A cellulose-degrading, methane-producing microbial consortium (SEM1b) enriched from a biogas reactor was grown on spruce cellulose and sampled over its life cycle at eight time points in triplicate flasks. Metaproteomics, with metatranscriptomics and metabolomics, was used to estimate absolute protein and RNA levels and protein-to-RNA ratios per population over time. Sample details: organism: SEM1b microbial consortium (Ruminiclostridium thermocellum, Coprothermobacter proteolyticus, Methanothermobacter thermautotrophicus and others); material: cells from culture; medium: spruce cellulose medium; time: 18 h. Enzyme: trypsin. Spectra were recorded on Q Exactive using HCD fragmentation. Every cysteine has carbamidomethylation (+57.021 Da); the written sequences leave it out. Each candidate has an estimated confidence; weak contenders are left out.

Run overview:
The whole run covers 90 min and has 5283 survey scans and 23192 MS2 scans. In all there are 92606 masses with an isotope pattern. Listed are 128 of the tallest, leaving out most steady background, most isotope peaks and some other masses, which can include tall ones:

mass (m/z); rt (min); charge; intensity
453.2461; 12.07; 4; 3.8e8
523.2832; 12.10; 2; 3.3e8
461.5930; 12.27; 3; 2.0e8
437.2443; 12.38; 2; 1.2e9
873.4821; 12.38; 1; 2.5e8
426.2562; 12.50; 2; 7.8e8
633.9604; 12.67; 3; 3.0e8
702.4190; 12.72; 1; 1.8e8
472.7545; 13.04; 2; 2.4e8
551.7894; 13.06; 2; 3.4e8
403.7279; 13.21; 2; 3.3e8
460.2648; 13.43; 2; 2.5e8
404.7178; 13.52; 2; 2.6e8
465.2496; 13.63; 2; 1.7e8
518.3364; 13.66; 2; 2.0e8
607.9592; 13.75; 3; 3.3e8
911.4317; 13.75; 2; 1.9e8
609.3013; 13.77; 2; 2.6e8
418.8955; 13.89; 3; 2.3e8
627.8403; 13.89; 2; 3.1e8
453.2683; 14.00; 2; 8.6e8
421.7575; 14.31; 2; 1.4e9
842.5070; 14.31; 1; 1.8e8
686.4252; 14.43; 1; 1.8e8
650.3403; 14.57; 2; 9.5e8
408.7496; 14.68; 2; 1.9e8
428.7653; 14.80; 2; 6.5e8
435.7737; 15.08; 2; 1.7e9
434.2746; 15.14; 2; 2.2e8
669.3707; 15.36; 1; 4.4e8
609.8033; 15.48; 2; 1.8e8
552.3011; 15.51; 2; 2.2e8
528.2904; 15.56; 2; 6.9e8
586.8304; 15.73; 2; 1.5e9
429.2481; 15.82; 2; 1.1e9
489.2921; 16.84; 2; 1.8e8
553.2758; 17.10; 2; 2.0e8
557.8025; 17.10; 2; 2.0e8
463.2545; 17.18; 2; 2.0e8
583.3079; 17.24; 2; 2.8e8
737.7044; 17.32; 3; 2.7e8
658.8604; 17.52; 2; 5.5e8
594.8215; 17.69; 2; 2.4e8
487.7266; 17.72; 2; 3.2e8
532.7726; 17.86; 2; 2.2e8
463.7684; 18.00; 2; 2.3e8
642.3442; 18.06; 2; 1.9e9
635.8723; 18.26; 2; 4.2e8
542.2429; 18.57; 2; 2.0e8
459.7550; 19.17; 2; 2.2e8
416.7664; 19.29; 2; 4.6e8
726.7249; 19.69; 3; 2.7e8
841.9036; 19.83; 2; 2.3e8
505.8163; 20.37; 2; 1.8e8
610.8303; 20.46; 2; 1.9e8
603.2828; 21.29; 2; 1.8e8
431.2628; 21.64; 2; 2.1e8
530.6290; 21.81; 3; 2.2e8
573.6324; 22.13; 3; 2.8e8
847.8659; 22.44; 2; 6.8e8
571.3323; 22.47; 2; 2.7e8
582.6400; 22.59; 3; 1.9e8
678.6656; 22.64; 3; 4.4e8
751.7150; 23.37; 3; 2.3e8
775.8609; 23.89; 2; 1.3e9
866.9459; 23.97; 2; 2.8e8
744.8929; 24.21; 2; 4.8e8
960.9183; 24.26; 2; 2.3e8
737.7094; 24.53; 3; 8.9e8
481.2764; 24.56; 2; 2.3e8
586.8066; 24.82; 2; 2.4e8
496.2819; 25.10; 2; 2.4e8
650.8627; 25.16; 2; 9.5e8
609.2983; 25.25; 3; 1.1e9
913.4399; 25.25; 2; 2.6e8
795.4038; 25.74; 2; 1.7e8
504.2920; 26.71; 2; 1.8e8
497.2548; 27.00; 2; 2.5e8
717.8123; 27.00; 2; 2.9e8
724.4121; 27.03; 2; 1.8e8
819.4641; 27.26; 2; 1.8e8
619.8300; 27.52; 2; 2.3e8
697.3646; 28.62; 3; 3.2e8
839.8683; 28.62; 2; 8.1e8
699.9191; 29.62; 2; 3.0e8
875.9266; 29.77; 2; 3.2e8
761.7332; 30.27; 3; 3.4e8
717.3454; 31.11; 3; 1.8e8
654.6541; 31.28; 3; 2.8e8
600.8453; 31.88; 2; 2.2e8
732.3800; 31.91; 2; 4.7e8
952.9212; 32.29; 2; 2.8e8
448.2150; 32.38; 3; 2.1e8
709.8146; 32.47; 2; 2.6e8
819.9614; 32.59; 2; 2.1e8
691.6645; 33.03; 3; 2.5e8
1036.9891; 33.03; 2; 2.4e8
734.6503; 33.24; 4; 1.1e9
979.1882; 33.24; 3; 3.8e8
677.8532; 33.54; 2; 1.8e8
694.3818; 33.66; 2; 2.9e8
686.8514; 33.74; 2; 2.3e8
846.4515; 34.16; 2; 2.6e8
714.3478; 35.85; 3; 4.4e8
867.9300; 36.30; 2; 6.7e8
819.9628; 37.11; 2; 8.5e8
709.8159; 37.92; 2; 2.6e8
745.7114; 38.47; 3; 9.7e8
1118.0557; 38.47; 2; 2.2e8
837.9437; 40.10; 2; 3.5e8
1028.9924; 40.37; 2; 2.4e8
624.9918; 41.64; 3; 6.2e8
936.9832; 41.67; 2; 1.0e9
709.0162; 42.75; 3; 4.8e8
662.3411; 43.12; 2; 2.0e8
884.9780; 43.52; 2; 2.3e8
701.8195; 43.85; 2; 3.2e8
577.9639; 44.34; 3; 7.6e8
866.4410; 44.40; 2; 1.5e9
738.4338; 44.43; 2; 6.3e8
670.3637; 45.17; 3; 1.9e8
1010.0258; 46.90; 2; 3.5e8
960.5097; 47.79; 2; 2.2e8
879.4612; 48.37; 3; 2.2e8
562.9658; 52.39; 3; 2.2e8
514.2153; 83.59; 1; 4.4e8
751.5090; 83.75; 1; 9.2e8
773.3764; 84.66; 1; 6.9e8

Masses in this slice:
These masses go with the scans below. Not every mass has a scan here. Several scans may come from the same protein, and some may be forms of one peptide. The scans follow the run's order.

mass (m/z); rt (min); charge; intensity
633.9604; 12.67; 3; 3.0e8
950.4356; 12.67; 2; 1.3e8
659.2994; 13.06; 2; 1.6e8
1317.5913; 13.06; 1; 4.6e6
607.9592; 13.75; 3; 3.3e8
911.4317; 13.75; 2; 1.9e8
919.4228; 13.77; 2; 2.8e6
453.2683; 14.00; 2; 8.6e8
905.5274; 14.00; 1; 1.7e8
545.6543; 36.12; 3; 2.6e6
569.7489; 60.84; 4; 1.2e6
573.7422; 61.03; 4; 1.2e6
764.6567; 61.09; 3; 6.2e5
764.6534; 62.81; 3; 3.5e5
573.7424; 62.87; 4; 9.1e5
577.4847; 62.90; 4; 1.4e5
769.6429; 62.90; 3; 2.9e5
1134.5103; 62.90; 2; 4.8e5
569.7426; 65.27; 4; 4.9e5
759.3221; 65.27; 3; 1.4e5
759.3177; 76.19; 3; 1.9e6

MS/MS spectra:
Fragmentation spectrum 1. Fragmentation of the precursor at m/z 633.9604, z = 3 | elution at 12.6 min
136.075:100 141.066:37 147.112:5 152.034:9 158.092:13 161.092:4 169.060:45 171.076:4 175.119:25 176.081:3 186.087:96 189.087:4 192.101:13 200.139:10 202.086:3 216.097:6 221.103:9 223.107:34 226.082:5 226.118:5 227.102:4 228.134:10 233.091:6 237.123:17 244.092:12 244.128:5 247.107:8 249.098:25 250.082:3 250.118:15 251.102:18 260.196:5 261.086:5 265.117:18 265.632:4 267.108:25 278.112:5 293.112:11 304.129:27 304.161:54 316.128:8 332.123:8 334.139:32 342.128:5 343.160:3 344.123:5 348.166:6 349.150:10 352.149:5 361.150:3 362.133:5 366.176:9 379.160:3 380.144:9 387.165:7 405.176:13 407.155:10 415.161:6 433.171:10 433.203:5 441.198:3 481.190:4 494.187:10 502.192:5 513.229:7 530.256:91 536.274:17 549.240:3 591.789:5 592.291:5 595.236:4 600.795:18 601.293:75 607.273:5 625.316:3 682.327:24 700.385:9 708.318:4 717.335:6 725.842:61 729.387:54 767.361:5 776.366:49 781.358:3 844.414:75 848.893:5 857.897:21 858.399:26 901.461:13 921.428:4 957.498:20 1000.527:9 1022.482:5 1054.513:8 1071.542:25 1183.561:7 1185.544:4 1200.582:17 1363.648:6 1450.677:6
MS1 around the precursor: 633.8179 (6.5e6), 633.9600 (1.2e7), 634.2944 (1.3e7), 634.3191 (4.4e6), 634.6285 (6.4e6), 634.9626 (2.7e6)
Best candidate: ANYTSYENIDKAPEER (99%)
From: Elongation factor Tu (tuf, A3DJ00, Acetivibrio thermocellus)
Explained peaks: y1 175.119; y2 304.161; y3 433.203; y4 530.256; y4++ 265.632; y5 601.293; y6 729.387; y7 844.414; y8 957.498; y9 1071.542; y9++ 536.274; y10 1200.582; y10++ 600.795; y11 1363.648; y11++ 682.327; y12 1450.677; y12++ 725.842; y13++ 776.366; y14++ 857.897; b2 186.087; b3 349.150; y4-NH3 513.229; y9-NH3 1054.513; y10-NH3 1183.561; y10-H2O++ 591.789; y12-NH3++ 717.335; y13-H2O++ 767.361; y14-H2O++ 848.893; b2-NH3 169.060; b3-NH3 332.123; b4-NH3 433.171; a2 158.092; int. TS-CO 161.092; int. TS-H2O 171.076; int. TS 189.087; int. KA 200.139; int. EN-CO 216.097; int. SY-CO 223.107; int. EN-H2O 226.082; int. PE 227.102; int. NI 228.134; int. SY-H2O 233.091; int. YT-CO 237.123; int. EN 244.092; int. DK 244.128; int. YT-H2O 247.107; int. NY-CO 250.118; int. SY 251.102; int. YT 265.117; int. NY 278.112; int. YE 293.112; int. YTS-H2O 334.139; int. NID 343.160; int. YTS 352.149; int. NYT-H2O 361.150; int. SYE-H2O 362.133; int. NYT 379.160; int. SYE 380.144; int. YEN 407.155; int. TSYE 481.190; int. SYEN 494.187; Y immonium 136.075; y10-H2O++ iso1 592.291; y14++ iso1 858.399

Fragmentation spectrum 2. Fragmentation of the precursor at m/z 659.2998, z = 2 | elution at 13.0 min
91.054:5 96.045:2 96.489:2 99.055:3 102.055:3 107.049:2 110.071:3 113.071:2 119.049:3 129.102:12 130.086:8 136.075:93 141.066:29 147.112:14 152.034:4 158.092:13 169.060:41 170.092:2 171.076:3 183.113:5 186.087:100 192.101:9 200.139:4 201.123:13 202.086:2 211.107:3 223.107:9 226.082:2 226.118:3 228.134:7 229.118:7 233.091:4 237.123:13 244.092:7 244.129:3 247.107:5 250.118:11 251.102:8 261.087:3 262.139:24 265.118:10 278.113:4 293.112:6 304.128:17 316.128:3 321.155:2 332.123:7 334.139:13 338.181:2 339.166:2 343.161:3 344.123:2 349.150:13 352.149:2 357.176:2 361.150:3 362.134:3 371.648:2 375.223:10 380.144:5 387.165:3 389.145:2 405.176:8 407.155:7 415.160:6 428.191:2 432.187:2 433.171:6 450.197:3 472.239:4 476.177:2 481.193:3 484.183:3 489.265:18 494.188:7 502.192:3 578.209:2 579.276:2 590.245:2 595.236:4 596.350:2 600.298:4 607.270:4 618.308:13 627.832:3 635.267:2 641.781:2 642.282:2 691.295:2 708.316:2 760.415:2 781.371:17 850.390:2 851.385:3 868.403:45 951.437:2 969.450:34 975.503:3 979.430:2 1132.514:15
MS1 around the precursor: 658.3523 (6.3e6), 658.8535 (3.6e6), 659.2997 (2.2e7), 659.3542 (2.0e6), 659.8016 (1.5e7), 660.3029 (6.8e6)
Compared with scan 1, this peptide measures about 582.27 Da lighter. The peaks in common include scan 1's b2 and b3. Shifted by that mass: scan 1's y6 to 147.112 (y1 here), y7 to 262.139 (y2 here), y8 to 375.223 (y3 here), y9 to 489.265 (y4 here), y10 to 618.308 (y5 here).
Best candidate: ANYTSYENIDK (99%)
From: Elongation factor Tu (tuf, A3DJ00, Acetivibrio thermocellus)
Explained peaks: y1 147.112; y2 262.139; y3 375.223; y4 489.265; y5 618.308; y6 781.371; y7 868.403; y8 969.450; y9 1132.514; b2 186.087; b3 349.150; b4 450.197; y1-H2O 129.102; y1-NH3 130.086; y2-H2O 244.129; y4-NH3 472.239; y5-H2O 600.298; y7-H2O 850.390; y8-H2O 951.437; b2-NH3 169.060; b3-NH3 332.123; b4-H2O 432.187; b4-NH3 433.171; a2 158.092; a3 321.155; int. NI-CO 200.139; int. ID-CO 201.123; int. SY-CO 223.107; int. EN-H2O 226.082; int. NI 228.134; int. ID 229.118; int. SY-H2O 233.091; int. YT-CO 237.123; int. EN 244.092; int. YT-H2O 247.107; int. NY-CO 250.118; int. SY 251.102; int. YT 265.118; int. NY 278.113; int. YE 293.112; int. YTS-H2O 334.139; int. ENI-H2O 339.166; int. NID 343.161; int. YTS 352.149; int. ENI 357.176; int. SYE-H2O 362.134; int. SYE 380.144; int. YEN-H2O 389.145; int. YEN 407.155; int. TSYE 481.193; int. SYEN 494.188; E immonium 102.055; Y immonium 136.075

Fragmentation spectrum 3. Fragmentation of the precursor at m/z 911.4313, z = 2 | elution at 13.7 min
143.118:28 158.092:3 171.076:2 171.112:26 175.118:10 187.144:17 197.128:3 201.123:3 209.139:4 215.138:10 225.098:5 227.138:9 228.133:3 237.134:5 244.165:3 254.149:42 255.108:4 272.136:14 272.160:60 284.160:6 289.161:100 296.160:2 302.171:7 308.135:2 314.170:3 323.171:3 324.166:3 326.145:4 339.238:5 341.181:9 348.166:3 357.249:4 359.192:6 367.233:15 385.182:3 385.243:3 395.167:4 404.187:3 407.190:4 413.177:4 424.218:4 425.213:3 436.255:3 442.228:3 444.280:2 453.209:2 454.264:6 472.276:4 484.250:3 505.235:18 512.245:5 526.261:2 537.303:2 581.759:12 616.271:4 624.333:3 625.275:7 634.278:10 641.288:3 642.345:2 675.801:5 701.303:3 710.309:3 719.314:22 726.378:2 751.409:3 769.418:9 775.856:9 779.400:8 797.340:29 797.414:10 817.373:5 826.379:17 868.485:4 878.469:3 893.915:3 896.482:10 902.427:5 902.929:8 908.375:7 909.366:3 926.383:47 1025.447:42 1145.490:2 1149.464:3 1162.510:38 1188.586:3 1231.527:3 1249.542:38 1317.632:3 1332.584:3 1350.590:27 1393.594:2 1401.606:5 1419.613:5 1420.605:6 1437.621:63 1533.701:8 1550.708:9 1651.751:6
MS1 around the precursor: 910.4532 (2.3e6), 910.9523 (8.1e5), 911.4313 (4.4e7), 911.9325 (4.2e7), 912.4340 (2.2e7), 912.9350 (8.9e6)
Best candidate: GITISTSHVEYETDNR (99%)
From: Elongation factor Tu (tuf, A3DJ00, Acetivibrio thermocellus)
Explained peaks: y1 175.118; y2 289.161; y3 404.187; y4 505.235; y5 634.278; y6 797.340; y7 926.383; y8 1025.447; y9 1162.510; y9++ 581.759; y10 1249.542; y10++ 625.275; y11 1350.590; y11++ 675.801; y12 1437.621; y12++ 719.314; y13 1550.708; y13++ 775.856; y14 1651.751; y14++ 826.379; b2 171.112; b3 272.160; b4 385.243; b5 472.276; b8 797.414; b9 896.482; b11 1188.586; b12 1317.632; b14 1533.701; y1-NH3 158.092; y2-NH3 272.136; y5-H2O 616.271; y7-H2O 908.375; y9-NH3 1145.490; y10-H2O 1231.527; y11-H2O 1332.584; y12-H2O 1419.613; y12-NH3 1420.605; y12-H2O++ 710.309; y14-H2O++ 817.373; b3-H2O 254.149; b4-H2O 367.233; b5-H2O 454.264; b7-H2O 642.345; b8-H2O 779.400; b9-H2O 878.469; a2 143.118; a3 244.165; a4 357.249; a5 444.280; a8 769.418; a9 868.485; prec-H2O++ 902.427; int. IT-CO 187.144; int. IT-H2O 197.128; int. IS 201.123; int. HV-CO 209.139; int. IT 215.138; int. SH 225.098; int. HV 237.134; int. TIS-H2O 284.160; int. TIS 302.171; int. TSH-H2O 308.135; int. SHV 324.166; int. TSH 326.145; int. STSH 413.177; int. TSHV 425.213; int. SHVE 453.209; prec-H2O++ iso1 902.929

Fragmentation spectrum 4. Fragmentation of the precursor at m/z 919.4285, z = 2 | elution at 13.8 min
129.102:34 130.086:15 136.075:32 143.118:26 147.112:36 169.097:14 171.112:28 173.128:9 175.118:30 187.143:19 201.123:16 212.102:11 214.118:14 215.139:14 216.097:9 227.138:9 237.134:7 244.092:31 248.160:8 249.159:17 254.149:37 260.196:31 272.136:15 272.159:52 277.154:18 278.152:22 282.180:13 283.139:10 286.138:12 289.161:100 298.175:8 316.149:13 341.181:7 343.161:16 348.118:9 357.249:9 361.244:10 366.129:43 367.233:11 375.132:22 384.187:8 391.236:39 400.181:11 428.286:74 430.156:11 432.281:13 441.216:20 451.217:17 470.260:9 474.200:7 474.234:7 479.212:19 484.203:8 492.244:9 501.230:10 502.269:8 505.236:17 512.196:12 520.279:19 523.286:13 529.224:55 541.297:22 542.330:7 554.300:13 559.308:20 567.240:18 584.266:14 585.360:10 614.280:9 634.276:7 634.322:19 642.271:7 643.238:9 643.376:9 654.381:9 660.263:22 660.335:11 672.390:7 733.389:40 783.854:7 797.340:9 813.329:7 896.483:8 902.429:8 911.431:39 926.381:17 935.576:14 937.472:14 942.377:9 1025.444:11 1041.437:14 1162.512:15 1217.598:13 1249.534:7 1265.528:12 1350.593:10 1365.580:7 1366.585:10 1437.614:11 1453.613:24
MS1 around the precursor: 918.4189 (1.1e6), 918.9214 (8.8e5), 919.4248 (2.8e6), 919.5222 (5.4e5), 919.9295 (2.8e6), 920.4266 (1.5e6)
Best candidate: no peptide assigned

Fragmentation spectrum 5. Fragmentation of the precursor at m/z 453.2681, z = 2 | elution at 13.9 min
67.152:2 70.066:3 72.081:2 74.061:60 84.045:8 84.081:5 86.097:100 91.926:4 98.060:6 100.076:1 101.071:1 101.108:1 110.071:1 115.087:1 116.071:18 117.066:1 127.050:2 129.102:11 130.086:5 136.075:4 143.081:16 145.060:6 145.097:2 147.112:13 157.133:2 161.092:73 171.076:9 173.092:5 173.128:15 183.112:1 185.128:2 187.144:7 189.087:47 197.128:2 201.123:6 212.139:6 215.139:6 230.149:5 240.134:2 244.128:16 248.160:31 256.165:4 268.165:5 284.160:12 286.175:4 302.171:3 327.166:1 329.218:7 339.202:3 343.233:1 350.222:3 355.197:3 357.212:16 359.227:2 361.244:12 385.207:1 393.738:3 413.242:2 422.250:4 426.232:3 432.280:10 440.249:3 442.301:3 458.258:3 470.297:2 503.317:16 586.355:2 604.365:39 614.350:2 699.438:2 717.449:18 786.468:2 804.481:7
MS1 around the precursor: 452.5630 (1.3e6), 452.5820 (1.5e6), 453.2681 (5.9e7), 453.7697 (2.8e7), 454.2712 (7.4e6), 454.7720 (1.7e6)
Best candidate: TSLTAAITK (99%)
From: Elongation factor Tu (tuf, A3DJ00, Acetivibrio thermocellus)
Explained peaks: y1 147.112; y2 248.160; y3 361.244; y4 432.280; y5 503.317; y6 604.365; y7 717.449; y7++ 359.227; y8 804.481; b2 189.087; b3 302.171; y1-H2O 129.102; y1-NH3 130.086; y2-H2O 230.149; y3-H2O 343.233; y6-H2O 586.355; y7-H2O 699.438; y7-H2O++ 350.222; y8-H2O 786.468; y8-H2O++ 393.738; b2-H2O 171.076; b3-H2O 284.160; b4-H2O 385.207; a1 74.061; a2 161.092; int. AA-CO 115.087; int. AA 143.081; int. TA-CO 145.097; int. AI-CO 157.133; int. TA 173.092; int. SL-CO 173.128; int. SL-H2O 183.112; int. AI 185.128; int. LT-CO 187.144; int. LT-H2O 197.128; int. SL 201.123; int. LT 215.139; int. TAA 244.128; int. AAI 256.165; int. LTA-H2O 268.165; int. LTA 286.175; int. LTAA 357.212; K-NH3 immonium 84.081; L/I immonium 86.097; K immonium 101.108

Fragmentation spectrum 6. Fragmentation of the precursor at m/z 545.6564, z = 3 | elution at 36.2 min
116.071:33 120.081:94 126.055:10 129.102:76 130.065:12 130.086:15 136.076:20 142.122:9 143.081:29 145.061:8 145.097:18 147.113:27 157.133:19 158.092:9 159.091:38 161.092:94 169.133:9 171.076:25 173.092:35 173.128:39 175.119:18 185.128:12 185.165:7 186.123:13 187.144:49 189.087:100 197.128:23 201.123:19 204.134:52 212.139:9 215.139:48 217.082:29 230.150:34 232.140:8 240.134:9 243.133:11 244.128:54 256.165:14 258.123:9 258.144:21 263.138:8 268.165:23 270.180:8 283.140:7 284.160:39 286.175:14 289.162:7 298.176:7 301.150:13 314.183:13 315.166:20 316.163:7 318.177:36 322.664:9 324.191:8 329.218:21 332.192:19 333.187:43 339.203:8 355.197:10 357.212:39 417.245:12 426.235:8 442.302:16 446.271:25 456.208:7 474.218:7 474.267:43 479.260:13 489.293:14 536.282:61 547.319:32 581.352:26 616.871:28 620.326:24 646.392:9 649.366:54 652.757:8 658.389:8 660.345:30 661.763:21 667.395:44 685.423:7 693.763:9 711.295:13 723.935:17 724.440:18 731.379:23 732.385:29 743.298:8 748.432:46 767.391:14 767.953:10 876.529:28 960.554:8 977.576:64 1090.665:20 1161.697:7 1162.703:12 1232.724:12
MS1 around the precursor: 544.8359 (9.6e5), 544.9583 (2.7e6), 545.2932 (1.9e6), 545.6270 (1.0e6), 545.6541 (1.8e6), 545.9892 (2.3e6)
Relative to scan 5, the neutral mass is about 729.43 Da heavier. Shared peaks include scan 5's b2 and y1. Moved by the same mass, divided by the ion's charge: that scan's y2 to 977.576 (y9 here), y3 to 1090.665 (y10 here), y4 to 1161.697 (y11 here), y5 to 1232.724 (y12 here), y7++ to 723.935 (y14++ here).
Best candidate: TSLTAAITKVLGFQGK (99%)
From: Elongation factor Tu (tuf, A3DJ00, Acetivibrio thermocellus)
Explained peaks: y1 147.113; y2 204.134; y3 332.192; y4 479.260; y4++ 240.134; y5 536.282; y6 649.366; y7 748.432; y8 876.529; y9 977.576; y9++ 489.293; y10 1090.665; y11 1161.697; y11++ 581.352; y12 1232.724; y12++ 616.871; y13++ 667.395; y14++ 723.935; b2 189.087; y1-H2O 129.102; y1-NH3 130.086; y2-H2O 186.123; y3-H2O 314.183; y3-NH3 315.166; y9-NH3 960.554; b2-H2O 171.076; b3-H2O 284.160; a2 161.092; int. AA 143.081; int. TA-CO 145.097; int. AI-CO 157.133; int. TA 173.092; int. SL-CO 173.128; int. AI 185.128; int. LT-CO 187.144; int. LT-H2O 197.128; int. SL 201.123; int. TK-H2O 212.139; int. LT 215.139; int. TK 230.150; int. TAA 244.128; int. AAI 256.165; int. LTA-H2O 268.165; int. VLG 270.180; int. LTA 286.175; int. TKV 329.218; int. LTAA 357.212; int. ITKV 442.302; F immonium 120.081; y14++ iso1 724.440

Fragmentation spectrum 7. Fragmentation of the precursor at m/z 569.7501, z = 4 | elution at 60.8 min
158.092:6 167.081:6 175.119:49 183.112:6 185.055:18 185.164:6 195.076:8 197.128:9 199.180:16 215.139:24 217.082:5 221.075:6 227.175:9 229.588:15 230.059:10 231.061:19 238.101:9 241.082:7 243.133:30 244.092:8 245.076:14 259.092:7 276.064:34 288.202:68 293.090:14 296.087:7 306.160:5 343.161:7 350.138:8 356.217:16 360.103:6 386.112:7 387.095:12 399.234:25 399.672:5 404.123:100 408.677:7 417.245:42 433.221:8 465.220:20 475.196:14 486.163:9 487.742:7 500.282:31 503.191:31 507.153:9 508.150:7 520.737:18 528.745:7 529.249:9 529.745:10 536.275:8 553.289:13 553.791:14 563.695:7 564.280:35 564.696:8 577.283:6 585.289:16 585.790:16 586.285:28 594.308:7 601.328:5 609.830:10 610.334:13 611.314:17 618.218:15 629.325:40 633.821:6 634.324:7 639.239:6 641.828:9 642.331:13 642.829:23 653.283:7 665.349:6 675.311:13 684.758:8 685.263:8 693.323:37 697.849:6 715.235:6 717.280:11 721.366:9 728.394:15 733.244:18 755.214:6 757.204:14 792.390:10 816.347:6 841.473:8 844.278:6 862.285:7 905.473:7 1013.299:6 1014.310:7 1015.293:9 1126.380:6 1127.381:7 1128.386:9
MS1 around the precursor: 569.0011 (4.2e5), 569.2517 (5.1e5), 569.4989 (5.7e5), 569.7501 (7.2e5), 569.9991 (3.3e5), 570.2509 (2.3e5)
Best candidate: CDMVDDEELLELVEM(+15.99)EIR plus a sodium ion in place of a proton (+21.982 Da), site not determined (90%)
From: Elongation factor Tu (tuf, A3DJ00, Acetivibrio thermocellus)
Explained peaks: y1 175.119; y2 288.202; y3 417.245; y4 564.280; y5 693.323; y6 792.390; y7 905.473; y9++ 585.289; b2 276.064; y1-NH3 158.092; y3-H2O 399.234; y4-CH4SO 500.282; y5-CH4SO 629.325; y5-H2O 675.311; y6-CH4SO 728.394; y7-CH4SO 841.473; y11-NH3++ 697.849; int. ELL 356.217; int. DDE 360.103; y9++ iso1 585.790

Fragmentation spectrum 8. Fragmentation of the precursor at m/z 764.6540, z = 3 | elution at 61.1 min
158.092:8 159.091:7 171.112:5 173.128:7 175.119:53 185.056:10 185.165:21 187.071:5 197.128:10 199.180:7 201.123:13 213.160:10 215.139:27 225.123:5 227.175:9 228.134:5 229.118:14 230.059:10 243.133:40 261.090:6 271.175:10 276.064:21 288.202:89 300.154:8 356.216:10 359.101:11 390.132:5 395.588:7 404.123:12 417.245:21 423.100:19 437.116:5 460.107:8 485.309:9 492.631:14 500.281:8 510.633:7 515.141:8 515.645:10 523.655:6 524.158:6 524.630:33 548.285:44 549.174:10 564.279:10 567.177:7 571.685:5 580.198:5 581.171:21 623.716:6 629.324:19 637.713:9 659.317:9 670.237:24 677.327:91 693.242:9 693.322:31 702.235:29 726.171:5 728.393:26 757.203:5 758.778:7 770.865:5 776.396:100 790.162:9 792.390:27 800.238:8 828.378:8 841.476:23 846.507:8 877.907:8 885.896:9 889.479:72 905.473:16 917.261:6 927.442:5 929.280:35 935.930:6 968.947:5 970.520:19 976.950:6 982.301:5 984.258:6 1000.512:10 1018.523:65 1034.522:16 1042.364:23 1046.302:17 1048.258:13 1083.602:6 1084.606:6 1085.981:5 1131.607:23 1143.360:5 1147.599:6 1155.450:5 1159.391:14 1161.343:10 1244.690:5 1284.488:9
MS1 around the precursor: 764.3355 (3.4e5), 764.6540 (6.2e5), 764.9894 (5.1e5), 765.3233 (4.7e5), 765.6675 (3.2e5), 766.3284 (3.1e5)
Compared with scan 7, this peptide measures about 15.97 Da heavier. Recurring here: that scan's b2, y1, y2 and y3.
Best candidate: CDM(+15.99)VDDEELLELVEMEIR with a potassium ion in place of a proton (+37.956 Da) (unlocalised) (90%)
From: Elongation factor Tu (tuf, A3DJ00, Acetivibrio thermocellus)
Explained peaks: y1 175.119; y2 288.202; y3 417.245; y4 548.285; y5 677.327; y6 776.396; y7 889.479; y8 1018.523; y9 1131.607; y10 1244.690; y12++ 770.865; y13++ 828.378; y14++ 885.896; b2 276.064; b3 423.100; b8 1048.258; b9 1161.343; y1-NH3 158.092; y2-NH3 271.175; y5-H2O 659.317; y8-H2O 1000.512; b3-CH4SO 359.101; b8-CH4SO 984.258; int. LV-CO 185.165; int. LL-CO 199.180; int. VE-CO 201.123; int. LV 213.160; int. EL-CO 215.139; int. EL-H2O 225.123; int. LL 227.175; int. VE 229.118; int. EL 243.133; int. EM 261.090; int. ELL 356.216; int. EME 390.132

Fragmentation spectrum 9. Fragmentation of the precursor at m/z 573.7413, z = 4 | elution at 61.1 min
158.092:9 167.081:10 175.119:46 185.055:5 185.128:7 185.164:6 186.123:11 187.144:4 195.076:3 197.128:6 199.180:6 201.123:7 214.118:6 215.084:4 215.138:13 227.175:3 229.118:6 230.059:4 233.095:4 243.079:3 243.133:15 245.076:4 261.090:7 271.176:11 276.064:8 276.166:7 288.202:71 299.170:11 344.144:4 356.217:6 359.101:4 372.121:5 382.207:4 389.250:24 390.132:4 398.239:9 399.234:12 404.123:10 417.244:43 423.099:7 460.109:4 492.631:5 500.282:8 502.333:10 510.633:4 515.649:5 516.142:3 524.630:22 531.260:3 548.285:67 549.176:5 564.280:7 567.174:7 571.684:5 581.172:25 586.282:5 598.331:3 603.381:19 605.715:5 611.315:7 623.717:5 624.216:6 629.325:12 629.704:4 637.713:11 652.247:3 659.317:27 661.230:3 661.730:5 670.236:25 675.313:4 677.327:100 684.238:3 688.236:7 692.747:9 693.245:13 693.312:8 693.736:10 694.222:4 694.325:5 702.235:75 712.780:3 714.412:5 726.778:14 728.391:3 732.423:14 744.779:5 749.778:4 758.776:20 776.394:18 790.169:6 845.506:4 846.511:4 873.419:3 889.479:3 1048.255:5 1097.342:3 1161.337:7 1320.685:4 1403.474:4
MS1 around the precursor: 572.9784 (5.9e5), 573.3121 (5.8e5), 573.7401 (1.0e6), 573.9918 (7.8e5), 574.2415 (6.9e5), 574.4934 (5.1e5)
The same neutral mass as scan 8, in a different charge state and at about the same time. A modification may sit on another residue here, which would move the fragments between the two sites. The peaks in common include scan 8's b9, y1, y2, y3, y4, y5, y6 and y7.
Best candidate: CDM(+15.99)VDDEELLELVEMEIR and a calcium ion in place of two protons (+37.947 Da), position not fixed by the fragments (90%)
From: Elongation factor Tu (tuf, A3DJ00, Acetivibrio thermocellus)
Explained peaks: y1 175.119; y2 288.202; y3 417.244; y4 548.285; y5 677.327; y6 776.394; y7 889.479; b2 276.064; b3 423.099; b6 790.169; b8 1048.255; b9 1161.337; b11 1403.474; y1-NH3 158.092; y2-NH3 271.176; y3-H2O 399.234; y4-NH3 531.260; y5-H2O 659.317; b3-CH4SO 359.101; b9-CH4SO 1097.342; int. ELL 356.217; int. EME-H2O 372.121; int. EME 390.132

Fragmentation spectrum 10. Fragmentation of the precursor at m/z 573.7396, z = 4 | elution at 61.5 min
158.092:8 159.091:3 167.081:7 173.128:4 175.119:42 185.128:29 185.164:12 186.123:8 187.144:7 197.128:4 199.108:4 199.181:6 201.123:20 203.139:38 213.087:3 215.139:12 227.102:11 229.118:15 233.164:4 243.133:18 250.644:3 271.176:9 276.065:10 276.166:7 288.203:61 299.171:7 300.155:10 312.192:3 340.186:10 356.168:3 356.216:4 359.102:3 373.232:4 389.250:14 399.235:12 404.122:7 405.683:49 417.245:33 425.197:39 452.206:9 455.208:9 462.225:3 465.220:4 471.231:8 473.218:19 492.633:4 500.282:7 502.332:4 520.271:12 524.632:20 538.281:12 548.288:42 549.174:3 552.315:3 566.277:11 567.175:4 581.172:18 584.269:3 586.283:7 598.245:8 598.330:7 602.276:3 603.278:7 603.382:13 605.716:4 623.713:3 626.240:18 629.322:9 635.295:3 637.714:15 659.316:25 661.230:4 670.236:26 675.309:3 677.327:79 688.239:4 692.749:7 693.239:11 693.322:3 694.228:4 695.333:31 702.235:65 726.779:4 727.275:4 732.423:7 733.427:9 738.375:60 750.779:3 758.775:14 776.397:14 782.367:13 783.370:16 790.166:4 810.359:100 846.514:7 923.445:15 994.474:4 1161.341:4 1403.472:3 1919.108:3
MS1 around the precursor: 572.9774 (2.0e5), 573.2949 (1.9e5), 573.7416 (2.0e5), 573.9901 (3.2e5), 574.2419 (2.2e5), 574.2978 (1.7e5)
The same precursor as scan 9 and at about the same time. The peaks in common include that scan's b9, b11, y1, y2, y3, y4, y5 and y6.
Best candidate: CDM(+15.99)VDDEELLELVEMEIR plus a calcium ion in place of two protons (+37.947 Da), site not determined (90%)
From: Elongation factor Tu (tuf, A3DJ00, Acetivibrio thermocellus)
Explained peaks: y1 175.119; y2 288.203; y3 417.245; y4 548.288; y5 677.327; y6 776.397; b2 276.065; b6 790.166; b9 1161.341; b11 1403.472; y1-NH3 158.092; y2-NH3 271.176; y3-H2O 399.235; y5-H2O 659.316; b3-CH4SO 359.102; int. ELL 356.216

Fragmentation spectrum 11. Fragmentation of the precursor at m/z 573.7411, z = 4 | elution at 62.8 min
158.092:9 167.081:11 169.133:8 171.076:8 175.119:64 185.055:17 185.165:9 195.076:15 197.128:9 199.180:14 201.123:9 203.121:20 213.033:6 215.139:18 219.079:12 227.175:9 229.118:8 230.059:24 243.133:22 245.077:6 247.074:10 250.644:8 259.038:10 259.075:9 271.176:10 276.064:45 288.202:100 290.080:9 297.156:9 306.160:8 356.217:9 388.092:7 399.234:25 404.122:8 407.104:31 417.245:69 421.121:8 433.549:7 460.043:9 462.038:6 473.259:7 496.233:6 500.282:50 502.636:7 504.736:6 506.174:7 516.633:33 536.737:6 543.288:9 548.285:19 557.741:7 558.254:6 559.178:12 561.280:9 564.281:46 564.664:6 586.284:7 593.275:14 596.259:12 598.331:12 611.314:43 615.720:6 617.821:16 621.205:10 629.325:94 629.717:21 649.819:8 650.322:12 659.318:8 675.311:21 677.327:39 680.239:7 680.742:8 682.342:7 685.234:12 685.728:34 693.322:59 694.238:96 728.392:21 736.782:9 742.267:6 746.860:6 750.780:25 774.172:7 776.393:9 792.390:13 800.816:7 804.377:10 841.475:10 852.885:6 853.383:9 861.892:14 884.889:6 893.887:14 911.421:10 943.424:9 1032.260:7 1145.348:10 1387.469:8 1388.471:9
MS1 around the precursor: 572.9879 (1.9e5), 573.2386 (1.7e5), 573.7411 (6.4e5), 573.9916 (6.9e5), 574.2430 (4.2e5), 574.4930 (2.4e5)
Same precursor as scan 9, but 2 min later. A modification may sit on another residue here, which would move the fragments between the two sites. Shared peaks include scan 9's b2, y1, y2 and y3.
Best candidate: CDMVDDEELLELVEM(+15.99)EIR plus a calcium ion in place of two protons (+37.947 Da), site not determined (90%)
From: Elongation factor Tu (tuf, A3DJ00, Acetivibrio thermocellus)
Explained peaks: y1 175.119; y2 288.202; y3 417.245; y4 564.281; y5 693.322; y6 792.390; y14++ 893.887; y15++ 943.424; b2 276.064; b3 407.104; b4 506.174; b5 621.205; b6 774.172; b8 1032.260; b9 1145.348; b11 1387.469; y1-NH3 158.092; y2-NH3 271.176; y3-H2O 399.234; y4-CH4SO 500.282; y5-CH4SO 629.325; y5-H2O 675.311; y6-CH4SO 728.392; y7-CH4SO 841.475; y14-CH4SO++ 861.892; y14-H2O++ 884.889; y15-CH4SO++ 911.421; prec-CH4SO++++ 557.741; int. ELL 356.217; b11 iso1 1388.471

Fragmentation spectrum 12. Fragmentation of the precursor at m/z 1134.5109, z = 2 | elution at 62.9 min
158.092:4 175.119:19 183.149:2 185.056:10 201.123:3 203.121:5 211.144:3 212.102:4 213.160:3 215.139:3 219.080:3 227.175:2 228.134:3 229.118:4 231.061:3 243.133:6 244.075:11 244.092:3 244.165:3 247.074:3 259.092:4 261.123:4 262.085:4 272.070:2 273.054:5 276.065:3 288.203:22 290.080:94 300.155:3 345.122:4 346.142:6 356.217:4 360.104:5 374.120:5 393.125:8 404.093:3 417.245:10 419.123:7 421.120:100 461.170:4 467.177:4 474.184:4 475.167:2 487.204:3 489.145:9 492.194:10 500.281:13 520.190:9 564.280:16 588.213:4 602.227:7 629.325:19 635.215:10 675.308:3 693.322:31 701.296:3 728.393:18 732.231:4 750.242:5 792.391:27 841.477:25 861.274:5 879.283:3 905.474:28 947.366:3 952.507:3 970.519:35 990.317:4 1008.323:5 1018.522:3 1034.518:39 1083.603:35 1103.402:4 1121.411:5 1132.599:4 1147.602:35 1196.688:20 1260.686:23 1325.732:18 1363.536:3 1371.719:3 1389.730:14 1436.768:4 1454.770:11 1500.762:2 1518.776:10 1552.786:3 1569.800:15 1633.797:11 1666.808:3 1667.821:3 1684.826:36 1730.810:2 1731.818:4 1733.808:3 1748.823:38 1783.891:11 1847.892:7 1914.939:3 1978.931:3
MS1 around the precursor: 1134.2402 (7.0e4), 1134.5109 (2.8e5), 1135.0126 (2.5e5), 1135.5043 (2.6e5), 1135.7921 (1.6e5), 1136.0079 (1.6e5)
Best candidate: unidentified

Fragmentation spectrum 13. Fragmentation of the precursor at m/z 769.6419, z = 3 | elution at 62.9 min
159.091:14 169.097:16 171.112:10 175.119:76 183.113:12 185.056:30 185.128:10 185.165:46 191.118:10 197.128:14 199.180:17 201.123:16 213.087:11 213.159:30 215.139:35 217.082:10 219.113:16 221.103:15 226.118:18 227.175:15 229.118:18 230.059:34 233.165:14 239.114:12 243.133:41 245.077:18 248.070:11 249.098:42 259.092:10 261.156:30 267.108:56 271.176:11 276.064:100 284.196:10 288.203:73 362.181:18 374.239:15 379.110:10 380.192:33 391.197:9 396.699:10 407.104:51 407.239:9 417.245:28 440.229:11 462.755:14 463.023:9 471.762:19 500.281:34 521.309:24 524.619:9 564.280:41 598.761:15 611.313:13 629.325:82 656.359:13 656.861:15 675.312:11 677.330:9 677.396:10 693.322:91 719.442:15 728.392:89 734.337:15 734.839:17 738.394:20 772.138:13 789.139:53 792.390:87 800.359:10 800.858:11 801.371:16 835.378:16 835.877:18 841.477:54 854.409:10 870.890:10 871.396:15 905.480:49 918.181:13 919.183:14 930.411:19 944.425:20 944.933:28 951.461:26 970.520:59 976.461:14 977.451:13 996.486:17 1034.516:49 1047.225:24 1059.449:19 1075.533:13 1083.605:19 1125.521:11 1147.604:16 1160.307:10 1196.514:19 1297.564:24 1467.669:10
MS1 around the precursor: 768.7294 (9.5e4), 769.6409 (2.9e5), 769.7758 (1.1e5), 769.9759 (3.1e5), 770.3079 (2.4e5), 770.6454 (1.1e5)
Against scan 8, the neutral mass is about 14.96 Da heavier. Recurring here: that scan's b2, y1, y2 and y3.
Best candidate: CDMVDDEELLELVEM(+15.99)EIR and an iron(III) ion in place of three protons (+52.911 Da), position not fixed by the fragments (90%)
From: Elongation factor Tu (tuf, A3DJ00, Acetivibrio thermocellus)
Explained peaks: y1 175.119; y2 288.203; y3 417.245; y4 564.280; y5 693.322; y6 792.390; y6++ 396.699; y7 905.480; y8 1034.516; y9 1147.604; b2 276.064; b3 407.104; b6 789.139; b7 918.181; b8 1047.225; b9 1160.307; y2-NH3 271.176; y4-CH4SO 500.281; y5-CH4SO 629.325; y5-H2O 675.312; y6-CH4SO 728.392; y7-CH4SO 841.477; y8-CH4SO 970.520; y9-CH4SO 1083.605; a2 248.070; a3 379.110; b7 iso1 919.183

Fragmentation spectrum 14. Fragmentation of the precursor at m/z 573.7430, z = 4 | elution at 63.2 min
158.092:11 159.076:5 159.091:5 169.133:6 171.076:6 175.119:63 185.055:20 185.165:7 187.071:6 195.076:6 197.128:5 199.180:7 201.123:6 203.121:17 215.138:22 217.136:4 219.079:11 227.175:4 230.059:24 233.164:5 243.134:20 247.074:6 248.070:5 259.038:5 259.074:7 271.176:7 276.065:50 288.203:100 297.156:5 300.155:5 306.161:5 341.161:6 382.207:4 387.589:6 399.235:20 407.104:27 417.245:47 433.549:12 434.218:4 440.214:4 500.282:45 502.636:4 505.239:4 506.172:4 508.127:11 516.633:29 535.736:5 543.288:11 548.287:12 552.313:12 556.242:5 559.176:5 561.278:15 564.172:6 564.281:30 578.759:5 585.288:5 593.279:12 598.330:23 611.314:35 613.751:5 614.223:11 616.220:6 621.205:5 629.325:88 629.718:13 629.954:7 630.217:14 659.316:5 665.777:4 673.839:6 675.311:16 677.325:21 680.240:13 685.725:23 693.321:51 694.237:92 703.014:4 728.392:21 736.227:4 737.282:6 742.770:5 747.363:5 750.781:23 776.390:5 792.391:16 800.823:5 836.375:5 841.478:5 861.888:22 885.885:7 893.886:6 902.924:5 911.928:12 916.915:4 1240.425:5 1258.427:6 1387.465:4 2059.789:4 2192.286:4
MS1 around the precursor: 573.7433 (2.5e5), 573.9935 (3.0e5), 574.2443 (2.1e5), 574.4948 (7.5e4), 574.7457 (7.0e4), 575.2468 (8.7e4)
Best candidate: unknown

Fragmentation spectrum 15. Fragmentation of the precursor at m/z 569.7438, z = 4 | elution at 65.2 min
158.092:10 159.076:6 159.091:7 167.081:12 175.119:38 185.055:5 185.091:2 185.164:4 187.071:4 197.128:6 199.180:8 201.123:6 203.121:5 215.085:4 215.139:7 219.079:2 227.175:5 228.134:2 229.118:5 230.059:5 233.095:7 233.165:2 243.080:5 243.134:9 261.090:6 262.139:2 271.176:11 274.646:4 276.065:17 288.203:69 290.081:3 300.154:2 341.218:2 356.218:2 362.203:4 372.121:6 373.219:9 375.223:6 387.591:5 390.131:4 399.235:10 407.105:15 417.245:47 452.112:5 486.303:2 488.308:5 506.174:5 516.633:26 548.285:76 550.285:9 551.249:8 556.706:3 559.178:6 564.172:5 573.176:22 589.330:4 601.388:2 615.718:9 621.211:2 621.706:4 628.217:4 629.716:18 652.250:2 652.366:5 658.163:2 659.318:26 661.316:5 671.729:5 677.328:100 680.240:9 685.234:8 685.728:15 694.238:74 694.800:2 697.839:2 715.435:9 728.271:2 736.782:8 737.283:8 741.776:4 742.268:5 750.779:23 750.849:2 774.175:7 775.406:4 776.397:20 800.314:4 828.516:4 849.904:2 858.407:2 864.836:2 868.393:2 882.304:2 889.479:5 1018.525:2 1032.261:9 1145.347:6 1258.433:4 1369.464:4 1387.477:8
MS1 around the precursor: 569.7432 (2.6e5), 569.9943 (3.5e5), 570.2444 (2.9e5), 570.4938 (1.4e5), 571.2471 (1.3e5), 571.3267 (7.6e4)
Relative to scan 8, this peptide measures about 15.99 Da lighter. Recurring here: scan 8's y1, y2, y3, y4, y5, y6, y7 and y8. Shifted by that mass: that scan's b3 to 407.105, b8 to 1032.261, b9 to 1145.347.
Best candidate: CDMVDDEELLELVEMEIR with a potassium ion in place of a proton (+37.956 Da) (unlocalised) (90%)
From: Elongation factor Tu (tuf, A3DJ00, Acetivibrio thermocellus)
Explained peaks: y1 175.119; y2 288.203; y3 417.245; y4 548.285; y4++ 274.646; y5 677.328; y6 776.397; y7 889.479; y8 1018.525; b2 276.065; b3 407.105; b4 506.174; b6 774.175; b8 1032.261; b9 1145.347; b10 1258.433; b11 1387.477; y1-NH3 158.092; y2-NH3 271.176; y3-H2O 399.235; y5-H2O 659.318; b11-H2O 1369.464; int. LL-CO 199.180; int. VE-CO 201.123; int. EL-CO 215.139; int. LL 227.175; int. VE 229.118; int. EM-CO 233.095; int. EM-H2O 243.080; int. EL 243.134; int. EM 261.090; int. ELL 356.218; int. EME-H2O 372.121; int. EME 390.131

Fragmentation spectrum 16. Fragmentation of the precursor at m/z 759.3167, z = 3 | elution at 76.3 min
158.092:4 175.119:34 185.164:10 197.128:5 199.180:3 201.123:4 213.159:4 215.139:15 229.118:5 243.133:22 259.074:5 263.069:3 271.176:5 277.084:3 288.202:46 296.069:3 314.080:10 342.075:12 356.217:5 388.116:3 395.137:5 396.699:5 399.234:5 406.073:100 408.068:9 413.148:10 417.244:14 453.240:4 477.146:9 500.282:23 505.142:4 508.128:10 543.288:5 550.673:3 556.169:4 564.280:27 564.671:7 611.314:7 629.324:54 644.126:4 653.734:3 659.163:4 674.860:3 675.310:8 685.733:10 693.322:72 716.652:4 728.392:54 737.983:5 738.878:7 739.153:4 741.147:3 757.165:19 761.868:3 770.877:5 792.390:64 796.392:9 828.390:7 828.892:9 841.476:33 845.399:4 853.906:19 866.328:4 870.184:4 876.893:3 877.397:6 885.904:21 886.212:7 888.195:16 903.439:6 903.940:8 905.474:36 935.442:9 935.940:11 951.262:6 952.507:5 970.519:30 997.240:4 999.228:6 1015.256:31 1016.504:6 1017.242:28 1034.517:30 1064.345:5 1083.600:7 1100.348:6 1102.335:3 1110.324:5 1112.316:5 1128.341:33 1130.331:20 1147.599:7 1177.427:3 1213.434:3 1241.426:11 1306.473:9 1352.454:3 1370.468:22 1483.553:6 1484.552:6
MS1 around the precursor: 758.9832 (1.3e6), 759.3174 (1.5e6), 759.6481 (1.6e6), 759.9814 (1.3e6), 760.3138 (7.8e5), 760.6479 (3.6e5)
Best candidate: unknown

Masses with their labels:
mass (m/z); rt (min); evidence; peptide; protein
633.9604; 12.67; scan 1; ANYTSYENIDKAPEER; tuf
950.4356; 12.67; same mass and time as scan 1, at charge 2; ANYTSYENIDKAPEER; tuf
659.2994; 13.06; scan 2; ANYTSYENIDK; tuf
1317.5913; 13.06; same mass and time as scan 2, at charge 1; ANYTSYENIDK; tuf
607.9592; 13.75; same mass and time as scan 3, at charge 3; GITISTSHVEYETDNR; tuf
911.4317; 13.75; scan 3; GITISTSHVEYETDNR; tuf
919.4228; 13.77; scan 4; unknown; -
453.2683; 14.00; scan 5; TSLTAAITK; tuf
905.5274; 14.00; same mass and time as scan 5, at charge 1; TSLTAAITK; tuf
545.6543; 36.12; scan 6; TSLTAAITKVLGFQGK; tuf
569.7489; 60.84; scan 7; CDMVDDEELLELVEM(+15.99)EIR + a sodium ion in place of a proton (+21.982 Da) (site open); tuf
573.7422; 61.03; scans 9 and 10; CDM(+15.99)VDDEELLELVEMEIR and a calcium ion in place of two protons (+37.947 Da), position not fixed by the fragments; tuf
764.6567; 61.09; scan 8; CDM(+15.99)VDDEELLELVEMEIR, carrying a potassium ion in place of a proton (+37.956 Da) at an undetermined site; tuf
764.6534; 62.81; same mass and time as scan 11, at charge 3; CDMVDDEELLELVEM(+15.99)EIR and a calcium ion in place of two protons (+37.947 Da), position not fixed by the fragments; tuf
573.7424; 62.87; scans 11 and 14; CDMVDDEELLELVEM(+15.99)EIR, carrying a calcium ion in place of two protons (+37.947 Da) at an undetermined site; tuf
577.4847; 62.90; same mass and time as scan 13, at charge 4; CDMVDDEELLELVEM(+15.99)EIR plus an iron(III) ion in place of three protons (+52.911 Da), site not determined; tuf
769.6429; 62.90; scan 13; CDMVDDEELLELVEM(+15.99)EIR with an iron(III) ion in place of three protons (+52.911 Da) (unlocalised); tuf
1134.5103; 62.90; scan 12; unknown; -
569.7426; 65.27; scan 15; CDMVDDEELLELVEMEIR, carrying a potassium ion in place of a proton (+37.956 Da) at an undetermined site; tuf
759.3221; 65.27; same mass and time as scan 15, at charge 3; CDMVDDEELLELVEMEIR + a potassium ion in place of a proton (+37.956 Da) (site open); tuf
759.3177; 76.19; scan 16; unknown; -

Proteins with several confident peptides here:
- Scans 1, 2, 3, 5, 6, 7, 8, 9, 10, 11, 13 and 15: 6 peptides of Elongation factor Tu (tuf, A3DJ00, Acetivibrio thermocellus). These scans cover residues 26-57, 60-75 and 138-155 of its 400 residues.